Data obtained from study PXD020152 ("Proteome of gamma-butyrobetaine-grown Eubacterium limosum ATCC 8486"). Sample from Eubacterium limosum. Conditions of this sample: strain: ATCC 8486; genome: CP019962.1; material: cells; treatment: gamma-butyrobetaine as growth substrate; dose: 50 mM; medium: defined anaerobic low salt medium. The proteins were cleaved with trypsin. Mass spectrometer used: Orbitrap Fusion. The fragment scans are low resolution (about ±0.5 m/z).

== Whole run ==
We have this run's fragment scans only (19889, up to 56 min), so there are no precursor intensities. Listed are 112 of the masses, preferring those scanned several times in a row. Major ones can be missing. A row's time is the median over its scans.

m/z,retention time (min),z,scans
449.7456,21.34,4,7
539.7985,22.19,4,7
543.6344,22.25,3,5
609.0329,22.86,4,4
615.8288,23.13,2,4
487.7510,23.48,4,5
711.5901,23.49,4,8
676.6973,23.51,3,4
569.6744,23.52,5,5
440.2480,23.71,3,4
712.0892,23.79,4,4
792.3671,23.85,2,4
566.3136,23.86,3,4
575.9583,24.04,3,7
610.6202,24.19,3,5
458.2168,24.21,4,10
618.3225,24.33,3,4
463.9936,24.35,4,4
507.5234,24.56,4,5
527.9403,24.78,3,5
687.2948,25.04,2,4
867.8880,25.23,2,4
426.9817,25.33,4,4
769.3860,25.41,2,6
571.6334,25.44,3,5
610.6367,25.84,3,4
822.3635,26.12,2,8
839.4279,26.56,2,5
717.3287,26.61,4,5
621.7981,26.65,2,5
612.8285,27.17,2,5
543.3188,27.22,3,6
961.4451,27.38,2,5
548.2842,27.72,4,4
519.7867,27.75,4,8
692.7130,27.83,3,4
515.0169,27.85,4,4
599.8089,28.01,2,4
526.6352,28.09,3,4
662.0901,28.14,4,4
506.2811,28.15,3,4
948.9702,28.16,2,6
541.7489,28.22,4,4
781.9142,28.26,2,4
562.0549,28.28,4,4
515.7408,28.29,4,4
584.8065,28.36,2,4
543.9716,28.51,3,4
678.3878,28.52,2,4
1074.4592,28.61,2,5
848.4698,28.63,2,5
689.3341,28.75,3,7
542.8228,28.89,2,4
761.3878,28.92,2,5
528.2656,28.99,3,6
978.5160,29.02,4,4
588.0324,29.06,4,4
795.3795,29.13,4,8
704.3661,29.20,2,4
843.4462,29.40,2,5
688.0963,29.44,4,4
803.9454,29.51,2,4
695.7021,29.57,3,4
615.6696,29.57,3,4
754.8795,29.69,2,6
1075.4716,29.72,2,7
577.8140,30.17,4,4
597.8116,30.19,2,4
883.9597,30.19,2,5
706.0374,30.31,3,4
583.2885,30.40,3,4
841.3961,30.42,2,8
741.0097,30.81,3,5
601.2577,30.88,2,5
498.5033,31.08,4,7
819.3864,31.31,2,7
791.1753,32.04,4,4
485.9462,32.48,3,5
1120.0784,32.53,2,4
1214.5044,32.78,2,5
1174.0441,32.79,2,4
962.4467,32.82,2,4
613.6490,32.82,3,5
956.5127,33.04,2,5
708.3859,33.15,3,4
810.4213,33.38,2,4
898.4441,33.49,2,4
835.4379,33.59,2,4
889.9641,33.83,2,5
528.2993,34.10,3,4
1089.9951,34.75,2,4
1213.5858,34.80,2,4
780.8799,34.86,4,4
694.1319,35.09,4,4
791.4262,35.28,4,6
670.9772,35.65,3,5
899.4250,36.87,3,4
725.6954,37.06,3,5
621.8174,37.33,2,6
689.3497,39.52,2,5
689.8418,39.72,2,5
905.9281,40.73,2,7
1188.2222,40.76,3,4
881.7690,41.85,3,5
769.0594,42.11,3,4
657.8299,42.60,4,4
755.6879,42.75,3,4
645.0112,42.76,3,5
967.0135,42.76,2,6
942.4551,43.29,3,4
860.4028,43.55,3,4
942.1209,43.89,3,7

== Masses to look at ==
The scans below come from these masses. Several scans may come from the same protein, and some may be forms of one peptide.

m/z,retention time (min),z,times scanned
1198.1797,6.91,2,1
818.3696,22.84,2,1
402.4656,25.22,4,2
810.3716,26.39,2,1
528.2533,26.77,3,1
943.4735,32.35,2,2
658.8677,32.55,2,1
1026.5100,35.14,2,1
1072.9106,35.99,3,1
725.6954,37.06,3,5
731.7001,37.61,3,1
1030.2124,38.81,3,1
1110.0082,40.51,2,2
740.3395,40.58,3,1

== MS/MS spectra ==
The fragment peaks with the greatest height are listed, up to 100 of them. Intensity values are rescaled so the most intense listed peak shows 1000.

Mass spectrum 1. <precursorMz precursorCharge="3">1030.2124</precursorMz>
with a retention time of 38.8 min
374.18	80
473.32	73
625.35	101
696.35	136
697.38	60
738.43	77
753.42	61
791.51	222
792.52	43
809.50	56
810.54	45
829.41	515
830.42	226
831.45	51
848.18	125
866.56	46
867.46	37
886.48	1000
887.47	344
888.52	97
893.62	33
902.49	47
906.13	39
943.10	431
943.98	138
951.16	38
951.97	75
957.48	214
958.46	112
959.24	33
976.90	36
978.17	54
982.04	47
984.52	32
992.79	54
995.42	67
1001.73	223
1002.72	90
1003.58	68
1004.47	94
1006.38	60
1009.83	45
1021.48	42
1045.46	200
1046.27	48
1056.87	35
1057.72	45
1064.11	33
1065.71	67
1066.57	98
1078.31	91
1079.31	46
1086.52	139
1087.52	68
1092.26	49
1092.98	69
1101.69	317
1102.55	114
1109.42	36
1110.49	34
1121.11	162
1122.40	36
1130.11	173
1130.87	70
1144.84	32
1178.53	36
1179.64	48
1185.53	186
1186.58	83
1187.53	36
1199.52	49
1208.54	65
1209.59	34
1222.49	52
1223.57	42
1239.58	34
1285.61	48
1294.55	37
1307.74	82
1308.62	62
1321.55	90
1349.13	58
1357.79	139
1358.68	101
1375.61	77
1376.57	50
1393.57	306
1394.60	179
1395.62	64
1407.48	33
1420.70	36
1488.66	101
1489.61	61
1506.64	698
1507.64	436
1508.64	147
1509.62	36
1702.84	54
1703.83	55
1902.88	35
Labelled peaks: 374.18 [y3 +VQK], 473.32 [y4 +V], 829.41 [y7 +PC(cam)V], 886.48 [y8 +G], 957.48 [y9 +A], 1086.52 [y10 +E], 1185.53 [y11 +V], 791.51 [y15^2], 1488.66 [y28^2], 1208.54 [b11], 1066.57 [b20^2], 1101.69 [b21^2 +A], 1092.98 [b21-18^2], 1349.13 [b26-18^2], 830.42 [y7 isotope], 887.47 [y8 isotope], 958.46 [y9 isotope], 1087.52 [y10 isotope], 1186.58 [y11 isotope], 1209.59 [b11 isotope]
Putative peptide: IGM(ox)TQIFTENGTVVPVTVVEAGPC(cam)VVVQK
Match confidence: 90%
From: Large ribosomal subunit protein uL3 (rplC, A0A6N2ZUC4)

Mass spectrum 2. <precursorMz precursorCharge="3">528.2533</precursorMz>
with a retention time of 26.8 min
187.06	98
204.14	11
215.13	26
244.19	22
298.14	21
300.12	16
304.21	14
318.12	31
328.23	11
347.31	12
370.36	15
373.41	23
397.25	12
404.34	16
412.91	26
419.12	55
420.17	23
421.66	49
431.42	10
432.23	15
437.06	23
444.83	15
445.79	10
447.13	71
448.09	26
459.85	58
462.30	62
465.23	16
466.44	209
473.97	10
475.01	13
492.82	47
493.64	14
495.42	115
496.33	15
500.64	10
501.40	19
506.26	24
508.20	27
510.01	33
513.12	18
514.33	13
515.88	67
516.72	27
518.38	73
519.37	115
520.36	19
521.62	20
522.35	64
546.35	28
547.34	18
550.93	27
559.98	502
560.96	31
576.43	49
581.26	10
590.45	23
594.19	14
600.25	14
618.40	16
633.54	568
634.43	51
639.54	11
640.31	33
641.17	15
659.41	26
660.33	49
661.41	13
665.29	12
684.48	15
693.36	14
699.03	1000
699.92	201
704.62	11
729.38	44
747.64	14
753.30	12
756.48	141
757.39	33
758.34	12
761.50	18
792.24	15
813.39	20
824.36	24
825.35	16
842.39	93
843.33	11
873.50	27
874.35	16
Labelled peaks: 519.37 [y5], 459.85 [y9^2], 495.42 [y10^2 +A], 559.98 [y11^2 +E], 633.54 [y12^2 +F], 699.03 [y13^2 +M], 466.44 [y13^3], 756.48 [y14^2 +D], 187.06 [b2 +AD], 318.12 [b3 +M], 590.45 [b11^2], 447.13 [b4-18], 448.09 [b4-18 isotope], 520.36 [y5 isotope]
Putative peptide: ADMFEAGDKVDISGK
Match confidence: 99%
From: Large ribosomal subunit protein uL3 (rplC, A0A6N2ZUC4)

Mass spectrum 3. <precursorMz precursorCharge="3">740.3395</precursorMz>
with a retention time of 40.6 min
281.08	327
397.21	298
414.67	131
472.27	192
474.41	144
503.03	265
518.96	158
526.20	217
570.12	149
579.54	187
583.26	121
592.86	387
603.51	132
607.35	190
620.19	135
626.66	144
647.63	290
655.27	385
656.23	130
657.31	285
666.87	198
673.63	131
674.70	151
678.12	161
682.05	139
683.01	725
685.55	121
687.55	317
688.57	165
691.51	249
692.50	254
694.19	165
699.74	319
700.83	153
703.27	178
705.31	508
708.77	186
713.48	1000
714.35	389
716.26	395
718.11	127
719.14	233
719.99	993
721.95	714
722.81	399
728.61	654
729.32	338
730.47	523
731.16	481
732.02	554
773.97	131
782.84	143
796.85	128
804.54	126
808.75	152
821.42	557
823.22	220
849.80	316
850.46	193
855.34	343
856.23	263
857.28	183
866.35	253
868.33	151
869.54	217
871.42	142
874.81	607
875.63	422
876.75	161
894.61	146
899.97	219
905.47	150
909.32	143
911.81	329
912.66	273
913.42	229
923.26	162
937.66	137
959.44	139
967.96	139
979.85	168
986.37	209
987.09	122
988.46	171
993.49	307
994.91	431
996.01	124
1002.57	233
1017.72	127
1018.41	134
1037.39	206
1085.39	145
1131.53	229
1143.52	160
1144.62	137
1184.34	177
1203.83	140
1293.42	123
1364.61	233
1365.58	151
Labelled peaks: 397.21 [y3 +YSK], 526.20 [y4 +E], 655.27 [y5 +E], 855.34 [y7 +LS], 699.74 [y12^2], 1293.42 [b11], 1364.61 [b12 +A], 683.01 [b12^2], 782.84 [b14^2 +LS], 911.81 [b16^2 +EE], 993.49 [b17^2 +Y], 730.47 [b13-18^2], 656.23 [y5 isotope], 1365.58 [b12 isotope]
Putative peptide: NDYADLEPVFEALSEEYSK
Match confidence: 99%
From: Hpt domain-containing protein (B2M23_07660, A0AAC9QTJ9)

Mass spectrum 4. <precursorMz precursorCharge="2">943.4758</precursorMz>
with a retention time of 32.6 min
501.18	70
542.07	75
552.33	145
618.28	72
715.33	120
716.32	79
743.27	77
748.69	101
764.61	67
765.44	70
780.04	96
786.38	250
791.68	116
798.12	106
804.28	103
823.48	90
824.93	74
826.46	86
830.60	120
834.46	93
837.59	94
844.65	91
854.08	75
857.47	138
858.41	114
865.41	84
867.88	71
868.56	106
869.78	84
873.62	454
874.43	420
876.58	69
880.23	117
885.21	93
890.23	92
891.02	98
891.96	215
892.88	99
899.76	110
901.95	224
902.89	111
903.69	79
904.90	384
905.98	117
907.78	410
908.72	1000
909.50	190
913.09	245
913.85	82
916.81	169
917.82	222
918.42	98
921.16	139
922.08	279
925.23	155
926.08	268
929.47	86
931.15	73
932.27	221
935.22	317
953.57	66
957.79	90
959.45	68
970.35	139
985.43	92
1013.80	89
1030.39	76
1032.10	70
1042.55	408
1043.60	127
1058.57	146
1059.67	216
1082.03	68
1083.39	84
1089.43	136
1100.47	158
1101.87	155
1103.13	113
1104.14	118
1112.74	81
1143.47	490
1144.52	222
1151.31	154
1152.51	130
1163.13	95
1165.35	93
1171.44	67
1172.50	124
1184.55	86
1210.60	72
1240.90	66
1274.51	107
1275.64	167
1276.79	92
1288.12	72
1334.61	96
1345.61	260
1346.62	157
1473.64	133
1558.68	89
Labelled peaks: 552.33 [y4], 715.33 [y5 +Y], 786.38 [y6 +A], 857.47 [y7 +A], 985.43 [y8 +Q], 1042.55 [y9 +G], 1143.47 [y10 +T], 1274.51 [y11 +M], 1345.61 [y12 +A], 1473.64 [y13 +Q], 743.27 [b7], 1100.47 [b11], 1171.44 [b12 +A], 1334.61 [b13 +Y], 826.46 [b8-18], 1043.60 [y9 isotope], 1144.52 [y10 isotope], 1346.62 [y12 isotope]
Putative peptide: IGEIQAMTGQAAYEYIK
Match confidence: 99%
From: 4-hydroxythreonine-4-phosphate dehydrogenase PdxA (pdxA, A0AAC9QVE9)

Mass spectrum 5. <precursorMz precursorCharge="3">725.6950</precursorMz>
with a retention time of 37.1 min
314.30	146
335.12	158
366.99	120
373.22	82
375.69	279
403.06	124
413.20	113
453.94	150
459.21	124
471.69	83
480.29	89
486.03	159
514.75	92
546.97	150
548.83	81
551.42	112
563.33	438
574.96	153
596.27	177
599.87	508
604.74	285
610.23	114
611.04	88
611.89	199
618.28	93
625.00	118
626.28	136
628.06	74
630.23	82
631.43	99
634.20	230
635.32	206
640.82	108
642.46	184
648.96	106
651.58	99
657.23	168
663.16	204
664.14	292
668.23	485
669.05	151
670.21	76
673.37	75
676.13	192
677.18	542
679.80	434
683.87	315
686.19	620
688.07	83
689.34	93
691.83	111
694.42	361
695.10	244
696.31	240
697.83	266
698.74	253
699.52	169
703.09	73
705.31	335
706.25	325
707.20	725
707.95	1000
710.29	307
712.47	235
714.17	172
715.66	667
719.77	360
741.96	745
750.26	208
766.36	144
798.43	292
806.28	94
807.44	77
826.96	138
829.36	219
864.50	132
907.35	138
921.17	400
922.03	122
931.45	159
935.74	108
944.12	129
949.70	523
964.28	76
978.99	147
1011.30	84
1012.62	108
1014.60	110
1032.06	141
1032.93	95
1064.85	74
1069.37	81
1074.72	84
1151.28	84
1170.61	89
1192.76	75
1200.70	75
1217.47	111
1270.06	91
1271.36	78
Labelled peaks: -
Putative peptide: unassigned

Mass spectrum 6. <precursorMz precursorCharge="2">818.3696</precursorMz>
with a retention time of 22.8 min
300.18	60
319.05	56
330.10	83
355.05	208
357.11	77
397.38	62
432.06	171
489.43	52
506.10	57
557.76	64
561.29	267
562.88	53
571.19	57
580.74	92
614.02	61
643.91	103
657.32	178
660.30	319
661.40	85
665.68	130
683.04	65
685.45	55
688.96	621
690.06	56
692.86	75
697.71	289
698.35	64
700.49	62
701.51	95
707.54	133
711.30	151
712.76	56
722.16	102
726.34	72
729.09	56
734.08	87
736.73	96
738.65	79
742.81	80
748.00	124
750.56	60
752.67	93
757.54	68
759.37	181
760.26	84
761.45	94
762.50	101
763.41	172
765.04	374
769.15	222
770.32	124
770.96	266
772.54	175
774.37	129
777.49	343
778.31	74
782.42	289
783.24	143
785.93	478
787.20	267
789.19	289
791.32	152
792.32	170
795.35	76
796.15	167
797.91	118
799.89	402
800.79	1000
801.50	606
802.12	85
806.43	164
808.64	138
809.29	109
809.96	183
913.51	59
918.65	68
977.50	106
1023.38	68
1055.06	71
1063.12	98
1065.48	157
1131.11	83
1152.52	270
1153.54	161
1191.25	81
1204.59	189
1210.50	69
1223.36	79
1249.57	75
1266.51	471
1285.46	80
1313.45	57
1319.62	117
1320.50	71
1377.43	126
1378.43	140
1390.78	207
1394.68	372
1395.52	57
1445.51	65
Labelled peaks: 432.06 [y4], 561.29 [y5 +E], 660.30 [y6 +V], 789.19 [y7 +E], 1065.48 [y9 +M(ox)E], 1152.52 [y10 +S], 1266.51 [y11 +N], 1394.68 [y12 +Q], 571.19 [b5], 1204.59 [b10], 1319.62 [b11 +D], 1390.78 [b12 +A], 300.18 [y3-17], 1249.57 [y11-17], 688.96 [y12-18^2], 700.49 [b6-18], 701.51 [b6-17], 809.29 [p-18^2], 661.40 [y6 isotope], 1153.54 [y10 isotope], 1320.50 [b11 isotope], 1395.52 [y12 isotope]
Putative peptide: IQQNSM(ox)EEVEDAAR
Match confidence: 99%
From: RNA-binding protein (B2M23_15540, A0AAC9W3P0)

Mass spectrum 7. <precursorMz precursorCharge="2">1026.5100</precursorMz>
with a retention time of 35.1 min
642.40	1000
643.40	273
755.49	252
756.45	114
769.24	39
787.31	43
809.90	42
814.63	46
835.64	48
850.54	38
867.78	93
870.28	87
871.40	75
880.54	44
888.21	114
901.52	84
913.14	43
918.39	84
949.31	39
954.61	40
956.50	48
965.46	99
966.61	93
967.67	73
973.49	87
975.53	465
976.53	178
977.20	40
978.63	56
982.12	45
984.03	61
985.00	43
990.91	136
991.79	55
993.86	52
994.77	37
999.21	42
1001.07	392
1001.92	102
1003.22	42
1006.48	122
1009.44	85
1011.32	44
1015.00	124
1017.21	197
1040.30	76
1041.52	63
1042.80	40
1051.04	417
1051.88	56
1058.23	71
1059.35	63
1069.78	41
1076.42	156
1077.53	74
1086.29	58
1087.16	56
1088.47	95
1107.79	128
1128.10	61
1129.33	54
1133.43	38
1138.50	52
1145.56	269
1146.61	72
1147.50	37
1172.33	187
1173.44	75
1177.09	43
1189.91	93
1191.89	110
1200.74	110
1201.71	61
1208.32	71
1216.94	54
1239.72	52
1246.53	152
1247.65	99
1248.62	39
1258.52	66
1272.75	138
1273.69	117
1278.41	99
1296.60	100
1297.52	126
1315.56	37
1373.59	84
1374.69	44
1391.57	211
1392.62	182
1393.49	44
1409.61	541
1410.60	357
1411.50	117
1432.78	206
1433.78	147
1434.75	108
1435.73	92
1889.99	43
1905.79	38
Labelled peaks: -
Putative peptide: no confident match

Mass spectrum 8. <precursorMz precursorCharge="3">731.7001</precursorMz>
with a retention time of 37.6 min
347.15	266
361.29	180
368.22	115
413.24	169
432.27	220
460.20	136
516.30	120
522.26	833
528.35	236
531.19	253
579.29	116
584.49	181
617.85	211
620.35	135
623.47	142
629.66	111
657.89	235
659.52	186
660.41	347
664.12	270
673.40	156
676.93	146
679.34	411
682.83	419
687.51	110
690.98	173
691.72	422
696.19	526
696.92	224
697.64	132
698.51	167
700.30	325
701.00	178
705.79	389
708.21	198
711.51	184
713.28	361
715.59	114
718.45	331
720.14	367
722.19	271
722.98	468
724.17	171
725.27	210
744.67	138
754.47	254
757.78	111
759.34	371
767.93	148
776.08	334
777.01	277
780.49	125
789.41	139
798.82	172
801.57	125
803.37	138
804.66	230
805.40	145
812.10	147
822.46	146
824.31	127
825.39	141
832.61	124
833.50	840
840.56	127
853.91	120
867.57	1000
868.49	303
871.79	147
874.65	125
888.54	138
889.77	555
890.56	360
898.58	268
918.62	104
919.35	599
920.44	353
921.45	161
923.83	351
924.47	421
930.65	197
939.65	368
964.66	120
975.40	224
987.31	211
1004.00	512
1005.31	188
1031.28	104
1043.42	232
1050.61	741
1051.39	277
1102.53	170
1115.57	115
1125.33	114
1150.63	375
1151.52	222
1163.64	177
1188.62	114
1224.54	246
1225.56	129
Labelled peaks: 347.15 [y3 +N(deam)GR], 460.20 [y4 +L], 531.19 [y5 +A], 659.52 [y6 +Q], 822.46 [y7 +Y], 700.30 [y13^2], 833.50 [y16^2 +GPI], 528.35 [b5], 1224.54 [b13], 767.93 [b15^2 +FY], 867.57 [b17^2 +QA], 923.83 [b18^2 +L], 1050.61 [y9-18], 805.40 [y7-17 or y15^2], 1225.56 [b13 isotope]
Putative peptide: GIDIEGPIGADSVFYQALN(deam)GR
Match confidence: 95%
From: 4-hydroxythreonine-4-phosphate dehydrogenase PdxA (pdxA, A0AAC9QVE9)

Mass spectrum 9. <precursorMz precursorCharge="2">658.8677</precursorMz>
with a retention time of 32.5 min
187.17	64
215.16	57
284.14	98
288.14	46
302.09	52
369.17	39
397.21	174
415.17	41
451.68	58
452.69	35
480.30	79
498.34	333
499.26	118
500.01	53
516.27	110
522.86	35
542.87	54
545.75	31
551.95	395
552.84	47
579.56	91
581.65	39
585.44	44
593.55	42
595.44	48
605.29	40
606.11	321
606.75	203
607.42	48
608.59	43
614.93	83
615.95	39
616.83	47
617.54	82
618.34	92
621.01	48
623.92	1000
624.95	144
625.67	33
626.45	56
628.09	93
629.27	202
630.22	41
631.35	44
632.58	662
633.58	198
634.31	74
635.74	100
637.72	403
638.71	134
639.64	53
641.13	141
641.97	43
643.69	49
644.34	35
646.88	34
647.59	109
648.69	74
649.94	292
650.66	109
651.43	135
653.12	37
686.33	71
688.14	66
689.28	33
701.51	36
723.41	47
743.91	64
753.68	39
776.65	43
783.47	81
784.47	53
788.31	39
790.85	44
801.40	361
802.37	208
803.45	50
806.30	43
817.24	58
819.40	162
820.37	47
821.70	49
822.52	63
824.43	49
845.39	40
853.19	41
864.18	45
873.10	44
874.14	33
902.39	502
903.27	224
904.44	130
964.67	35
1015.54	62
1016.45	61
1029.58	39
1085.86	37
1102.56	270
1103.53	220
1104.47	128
Labelled peaks: 288.14 [y2 +LR], 498.34 [y4 +PI], 629.27 [y5 +M], 686.33 [y6 +G], 801.40 [y7 +N(deam)], 902.39 [y8 +T], 1015.54 [y9 +I], 1102.56 [y10 +S], 551.95 [y10^2], 215.16 [b2 +TI], 302.09 [b3 +S], 415.17 [b4 +I], 516.27 [b5 +T], 631.35 [b6 +N(deam)], 819.40 [b8 +GM], 1029.58 [b10 +PI], 480.30 [y4-18], 284.14 [b3-18], 397.21 [b4-18], 187.17 [a2], 649.94 [p-18^2], 499.26 [y4 isotope], 630.22 [y5 isotope], 820.37 [b8 isotope], 903.27 [y8 isotope], 1103.53 [y10 isotope]
Putative peptide: TISITN(deam)GMPILR
Match confidence: 99%
From: 4-hydroxythreonine-4-phosphate dehydrogenase PdxA (pdxA, A0AAC9QVE9)

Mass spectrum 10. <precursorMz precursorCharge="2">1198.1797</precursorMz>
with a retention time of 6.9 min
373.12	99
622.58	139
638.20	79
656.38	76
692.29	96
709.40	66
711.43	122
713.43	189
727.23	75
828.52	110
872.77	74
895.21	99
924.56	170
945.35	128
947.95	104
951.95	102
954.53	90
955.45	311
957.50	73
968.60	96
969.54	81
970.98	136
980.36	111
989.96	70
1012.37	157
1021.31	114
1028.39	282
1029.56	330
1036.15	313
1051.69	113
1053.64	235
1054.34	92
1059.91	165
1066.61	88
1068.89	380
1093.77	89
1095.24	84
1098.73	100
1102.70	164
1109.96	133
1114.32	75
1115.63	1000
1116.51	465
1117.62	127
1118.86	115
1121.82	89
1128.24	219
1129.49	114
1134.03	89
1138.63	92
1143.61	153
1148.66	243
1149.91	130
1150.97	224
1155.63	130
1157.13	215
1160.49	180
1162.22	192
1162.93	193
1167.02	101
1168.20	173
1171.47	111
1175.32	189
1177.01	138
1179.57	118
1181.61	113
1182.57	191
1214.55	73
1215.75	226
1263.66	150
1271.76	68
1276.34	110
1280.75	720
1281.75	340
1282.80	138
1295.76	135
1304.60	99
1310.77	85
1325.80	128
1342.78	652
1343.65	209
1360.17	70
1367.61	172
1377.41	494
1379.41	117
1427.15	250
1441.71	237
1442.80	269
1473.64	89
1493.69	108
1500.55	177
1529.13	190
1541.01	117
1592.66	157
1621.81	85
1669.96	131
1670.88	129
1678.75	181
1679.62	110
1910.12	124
Labelled peaks: 713.43 [y6], 828.52 [y7 +D], 957.50 [y8 +E], 1115.63 [y10 +SA], 1214.55 [y11 +V], 1342.78 [y12 +Q], 1441.71 [y13 +V], 1541.01 [y14 +V], 1669.96 [y15 +E], 954.53 [b9], 1053.64 [b10 +V], 1181.61 [b11 +Q], 1280.75 [b12 +V], 1367.61 [b13 +S], 1910.12 [b18], 709.40 [b7-17], 1263.66 [b12-17], 1116.51 [y10 isotope], 1281.75 [b12 isotope], 1343.65 [y12 isotope], 1670.88 [y15 isotope]
Putative peptide: NVTALNLEVVQVSAEDNILLIK
Match confidence: 99%
From: Large ribosomal subunit protein uL3 (rplC, A0A6N2ZUC4)

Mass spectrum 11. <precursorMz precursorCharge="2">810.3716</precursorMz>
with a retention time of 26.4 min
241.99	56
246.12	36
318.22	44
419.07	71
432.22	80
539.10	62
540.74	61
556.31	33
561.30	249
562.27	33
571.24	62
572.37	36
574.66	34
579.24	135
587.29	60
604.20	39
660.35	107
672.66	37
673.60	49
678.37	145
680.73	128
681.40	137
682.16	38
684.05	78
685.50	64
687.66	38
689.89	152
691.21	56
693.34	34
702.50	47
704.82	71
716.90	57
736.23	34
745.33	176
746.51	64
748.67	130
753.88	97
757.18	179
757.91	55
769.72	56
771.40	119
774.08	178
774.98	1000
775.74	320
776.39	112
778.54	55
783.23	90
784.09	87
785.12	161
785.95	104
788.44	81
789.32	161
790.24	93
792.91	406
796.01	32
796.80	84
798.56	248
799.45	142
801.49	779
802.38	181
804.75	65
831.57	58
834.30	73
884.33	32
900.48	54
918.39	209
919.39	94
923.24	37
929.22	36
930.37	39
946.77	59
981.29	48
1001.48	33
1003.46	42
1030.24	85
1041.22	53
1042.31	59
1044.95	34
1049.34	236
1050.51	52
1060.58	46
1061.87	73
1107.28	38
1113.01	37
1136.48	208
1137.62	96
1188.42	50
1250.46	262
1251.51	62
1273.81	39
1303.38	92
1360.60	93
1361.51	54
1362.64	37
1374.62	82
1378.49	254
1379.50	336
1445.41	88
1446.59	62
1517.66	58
Compared with scan 6, this peptide measures about 16.00 Da lighter. Shared peaks include scan 6's b5, y4, y5, y6 and y7. Moved by the same mass: that scan's b10 to 1188.42, b11 to 1303.38, b12 to 1374.62, y9 to 1049.34, y10 to 1136.48.
Labelled peaks: 246.12 [y2 +AR], 432.22 [y4 +DA], 561.30 [y5 +E], 660.35 [y6 +V], 789.32 [y7 +E], 918.39 [y8 +E], 1049.34 [y9 +M], 1136.48 [y10 +S], 1250.46 [y11 +N], 1378.49 [y12 +Q], 689.89 [y12^2], 753.88 [y13^2 +Q], 241.99 [b2 +IQ], 571.24 [b5 +QNS], 1188.42 [b10], 1303.38 [b11 +D], 1374.62 [b12 +A], 771.40 [y7-18], 1360.60 [y12-18], 680.73 [y12-18^2], 1042.31 [b9-17], 801.49 [p-18^2], 562.27 [y5 isotope], 790.24 [y7 isotope], 919.39 [y8 isotope], 1050.51 [y9 isotope], 1137.62 [y10 isotope], 1251.51 [y11 isotope]
Putative peptide: IQQNSMEEVEDAAR
Match confidence: 99%
From: RNA-binding protein (B2M23_15540, A0AAC9W3P0)

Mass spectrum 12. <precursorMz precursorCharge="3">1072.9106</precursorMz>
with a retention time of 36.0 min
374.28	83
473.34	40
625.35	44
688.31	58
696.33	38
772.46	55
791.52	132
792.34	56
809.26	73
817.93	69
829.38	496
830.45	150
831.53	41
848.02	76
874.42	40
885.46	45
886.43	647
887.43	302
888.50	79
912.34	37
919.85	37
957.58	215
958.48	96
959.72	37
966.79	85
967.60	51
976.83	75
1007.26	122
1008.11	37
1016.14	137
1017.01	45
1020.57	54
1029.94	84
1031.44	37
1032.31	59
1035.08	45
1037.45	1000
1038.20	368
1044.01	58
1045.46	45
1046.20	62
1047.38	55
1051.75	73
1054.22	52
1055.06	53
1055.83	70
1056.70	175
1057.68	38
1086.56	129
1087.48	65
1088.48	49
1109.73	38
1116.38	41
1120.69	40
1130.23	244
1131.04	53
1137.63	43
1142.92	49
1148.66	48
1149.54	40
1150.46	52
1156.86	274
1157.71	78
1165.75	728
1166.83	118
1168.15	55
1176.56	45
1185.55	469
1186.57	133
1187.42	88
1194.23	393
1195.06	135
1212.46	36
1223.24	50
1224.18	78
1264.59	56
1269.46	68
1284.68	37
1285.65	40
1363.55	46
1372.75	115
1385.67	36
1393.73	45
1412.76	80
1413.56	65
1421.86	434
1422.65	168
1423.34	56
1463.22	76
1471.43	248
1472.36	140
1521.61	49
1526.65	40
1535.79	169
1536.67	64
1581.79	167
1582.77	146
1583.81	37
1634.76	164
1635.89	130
Relative to scan 1, the neutral mass is about 128.09 Da heavier. Recurring here: that scan's y3, y4, y7, y8, y9, y10, y11 and y15^2.
Labelled peaks: 374.28 [y3 +VQK], 473.34 [y4 +V], 829.38 [y7 +PC(cam)V], 886.43 [y8 +G], 957.58 [y9 +A], 1086.56 [y10 +E], 1185.55 [y11 +V], 1284.68 [y12 +V], 1385.67 [y13 +T], 1581.79 [y15 +PV], 791.52 [y15^2], 966.79 [b18^2], 1194.23 [b23^2], 1372.75 [b26^2 +PC(cam)V], 1421.86 [b27^2 +V], 1165.75 [b22^2 or b10], 1535.79 [b29^2 or y29-18^2], 830.45 [y7 isotope], 887.43 [y8 isotope], 958.48 [y9 isotope], 1087.48 [y10 isotope], 1186.57 [y11 isotope], 1582.77 [y15 isotope]
Putative peptide: KIGM(ox)TQIFTENGTVVPVTVVEAGPC(cam)VVVQK
Match confidence: 90%
From: Large ribosomal subunit protein uL3 (rplC, A0A6N2ZUC4)

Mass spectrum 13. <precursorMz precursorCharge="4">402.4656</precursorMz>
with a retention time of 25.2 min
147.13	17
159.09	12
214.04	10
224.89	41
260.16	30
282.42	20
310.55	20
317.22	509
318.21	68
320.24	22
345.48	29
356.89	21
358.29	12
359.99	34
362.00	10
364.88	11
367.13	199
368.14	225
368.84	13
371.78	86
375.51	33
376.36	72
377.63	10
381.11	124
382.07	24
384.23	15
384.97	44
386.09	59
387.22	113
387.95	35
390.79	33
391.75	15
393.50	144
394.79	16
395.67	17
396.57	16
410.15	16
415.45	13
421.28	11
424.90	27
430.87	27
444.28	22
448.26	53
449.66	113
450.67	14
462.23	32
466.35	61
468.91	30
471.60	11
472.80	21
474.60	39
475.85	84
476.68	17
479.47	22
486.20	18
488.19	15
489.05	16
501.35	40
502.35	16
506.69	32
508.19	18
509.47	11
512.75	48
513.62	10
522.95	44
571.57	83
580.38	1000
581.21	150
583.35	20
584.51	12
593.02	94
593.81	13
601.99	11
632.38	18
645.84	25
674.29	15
Labelled peaks: 260.16 [y2 +IK], 317.22 [y3 +G], 448.26 [y4 +M], 387.22 [b7^2], 479.47 [b9^2 +LA], 522.95 [b10^2 +S], 580.38 [b11^2 +D], 645.84 [b12^2 +M], 571.57 [b11-18^2]
Putative peptide: ALHNTVHLASDMGIK
Match confidence: 99%
From: Isoprenyl transferase (B2M23_15015, A0AAC9QW86)

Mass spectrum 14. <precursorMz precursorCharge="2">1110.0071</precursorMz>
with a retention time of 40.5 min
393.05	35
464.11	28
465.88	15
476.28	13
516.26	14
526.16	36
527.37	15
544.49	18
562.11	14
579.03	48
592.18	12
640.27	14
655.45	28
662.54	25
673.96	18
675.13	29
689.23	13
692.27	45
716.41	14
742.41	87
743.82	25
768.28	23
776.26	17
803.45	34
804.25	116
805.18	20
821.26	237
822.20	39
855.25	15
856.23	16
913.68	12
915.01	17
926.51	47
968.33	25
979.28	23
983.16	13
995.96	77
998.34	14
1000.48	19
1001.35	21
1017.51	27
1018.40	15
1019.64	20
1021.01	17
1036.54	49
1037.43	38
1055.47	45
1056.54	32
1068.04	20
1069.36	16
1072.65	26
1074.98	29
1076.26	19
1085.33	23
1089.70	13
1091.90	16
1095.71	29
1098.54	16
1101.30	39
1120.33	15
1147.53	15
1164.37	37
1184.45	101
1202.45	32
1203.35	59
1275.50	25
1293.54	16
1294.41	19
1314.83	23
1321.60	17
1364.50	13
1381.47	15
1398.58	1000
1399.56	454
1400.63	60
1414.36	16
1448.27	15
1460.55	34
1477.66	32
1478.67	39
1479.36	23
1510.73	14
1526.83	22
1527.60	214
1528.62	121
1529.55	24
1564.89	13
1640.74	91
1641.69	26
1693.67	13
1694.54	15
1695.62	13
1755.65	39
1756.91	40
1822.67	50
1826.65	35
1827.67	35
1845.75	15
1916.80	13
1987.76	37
Labelled peaks: 526.16 [y4], 655.45 [y5 +E], 742.41 [y6 +S], 926.51 [y8 +AL], 1055.47 [y9 +E], 1202.45 [y10 +F], 1398.58 [y12 +PV], 1527.60 [y13 +E], 1640.74 [y14 +L], 1755.65 [y15 +D], 1826.65 [y16 +A], 393.05 [b3 +NDY], 464.11 [b4 +A], 579.03 [b5 +D], 692.27 [b6 +L], 821.26 [b7 +E], 1017.51 [b9 +PV], 1164.37 [b10 +F], 1477.66 [b13 +EAL], 1822.67 [b16 +SEE], 1184.45 [y10-18], 675.13 [b6-17], 804.25 [b7-17], 1275.50 [b11-18], 1460.55 [b13-17], 805.18 [b7-17 isotope], 822.20 [b7 isotope], 1018.40 [b9 isotope], 1056.54 [y9 isotope], 1399.56 [y12 isotope], 1528.62 [y13 isotope], 1641.69 [y14 isotope], 1827.67 [y16 isotope]
Putative peptide: NDYADLEPVFEALSEEYSK
Match confidence: 99%
From: Hpt domain-containing protein (B2M23_07660, A0AAC9QTJ9)

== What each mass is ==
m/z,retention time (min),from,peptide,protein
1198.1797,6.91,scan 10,NVTALNLEVVQVSAEDNILLIK,rplC
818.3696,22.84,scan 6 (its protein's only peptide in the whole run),IQQNSM(ox)EEVEDAAR,RNA-binding protein (A0AAC9W3P0) (rests on one peptide)
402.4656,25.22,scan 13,ALHNTVHLASDMGIK,Isoprenyl transferase (A0AAC9QW86)
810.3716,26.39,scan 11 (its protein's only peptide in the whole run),IQQNSMEEVEDAAR,RNA-binding protein (A0AAC9W3P0) (rests on one peptide)
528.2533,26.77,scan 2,ADMFEAGDKVDISGK,rplC
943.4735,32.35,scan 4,IGEIQAMTGQAAYEYIK,pdxA
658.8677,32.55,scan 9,TISITN(deam)GMPILR,pdxA
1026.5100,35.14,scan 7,not assigned,-
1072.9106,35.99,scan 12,KIGM(ox)TQIFTENGTVVPVTVVEAGPC(cam)VVVQK,rplC
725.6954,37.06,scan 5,not assigned,-
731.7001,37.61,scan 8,GIDIEGPIGADSVFYQALN(deam)GR,pdxA
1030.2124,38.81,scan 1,IGM(ox)TQIFTENGTVVPVTVVEAGPC(cam)VVVQK,rplC
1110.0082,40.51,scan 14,NDYADLEPVFEALSEEYSK,Hpt domain-containing protein (A0AAC9QTJ9)
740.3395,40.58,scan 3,NDYADLEPVFEALSEEYSK,Hpt domain-containing protein (A0AAC9QTJ9)

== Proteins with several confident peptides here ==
- Scans 1, 2, 10 and 12: 4 peptides of Large ribosomal subunit protein uL3 (rplC, A0A6N2ZUC4). These scans cover residues 9-38, 99-113 and 169-190 of its 209 residues.
- Scans 4, 8 and 9: 3 peptides of 4-hydroxythreonine-4-phosphate dehydrogenase PdxA (pdxA, A0AAC9QVE9). These scans cover residues 88-104, 238-258 and 282-293 of its 333 residues.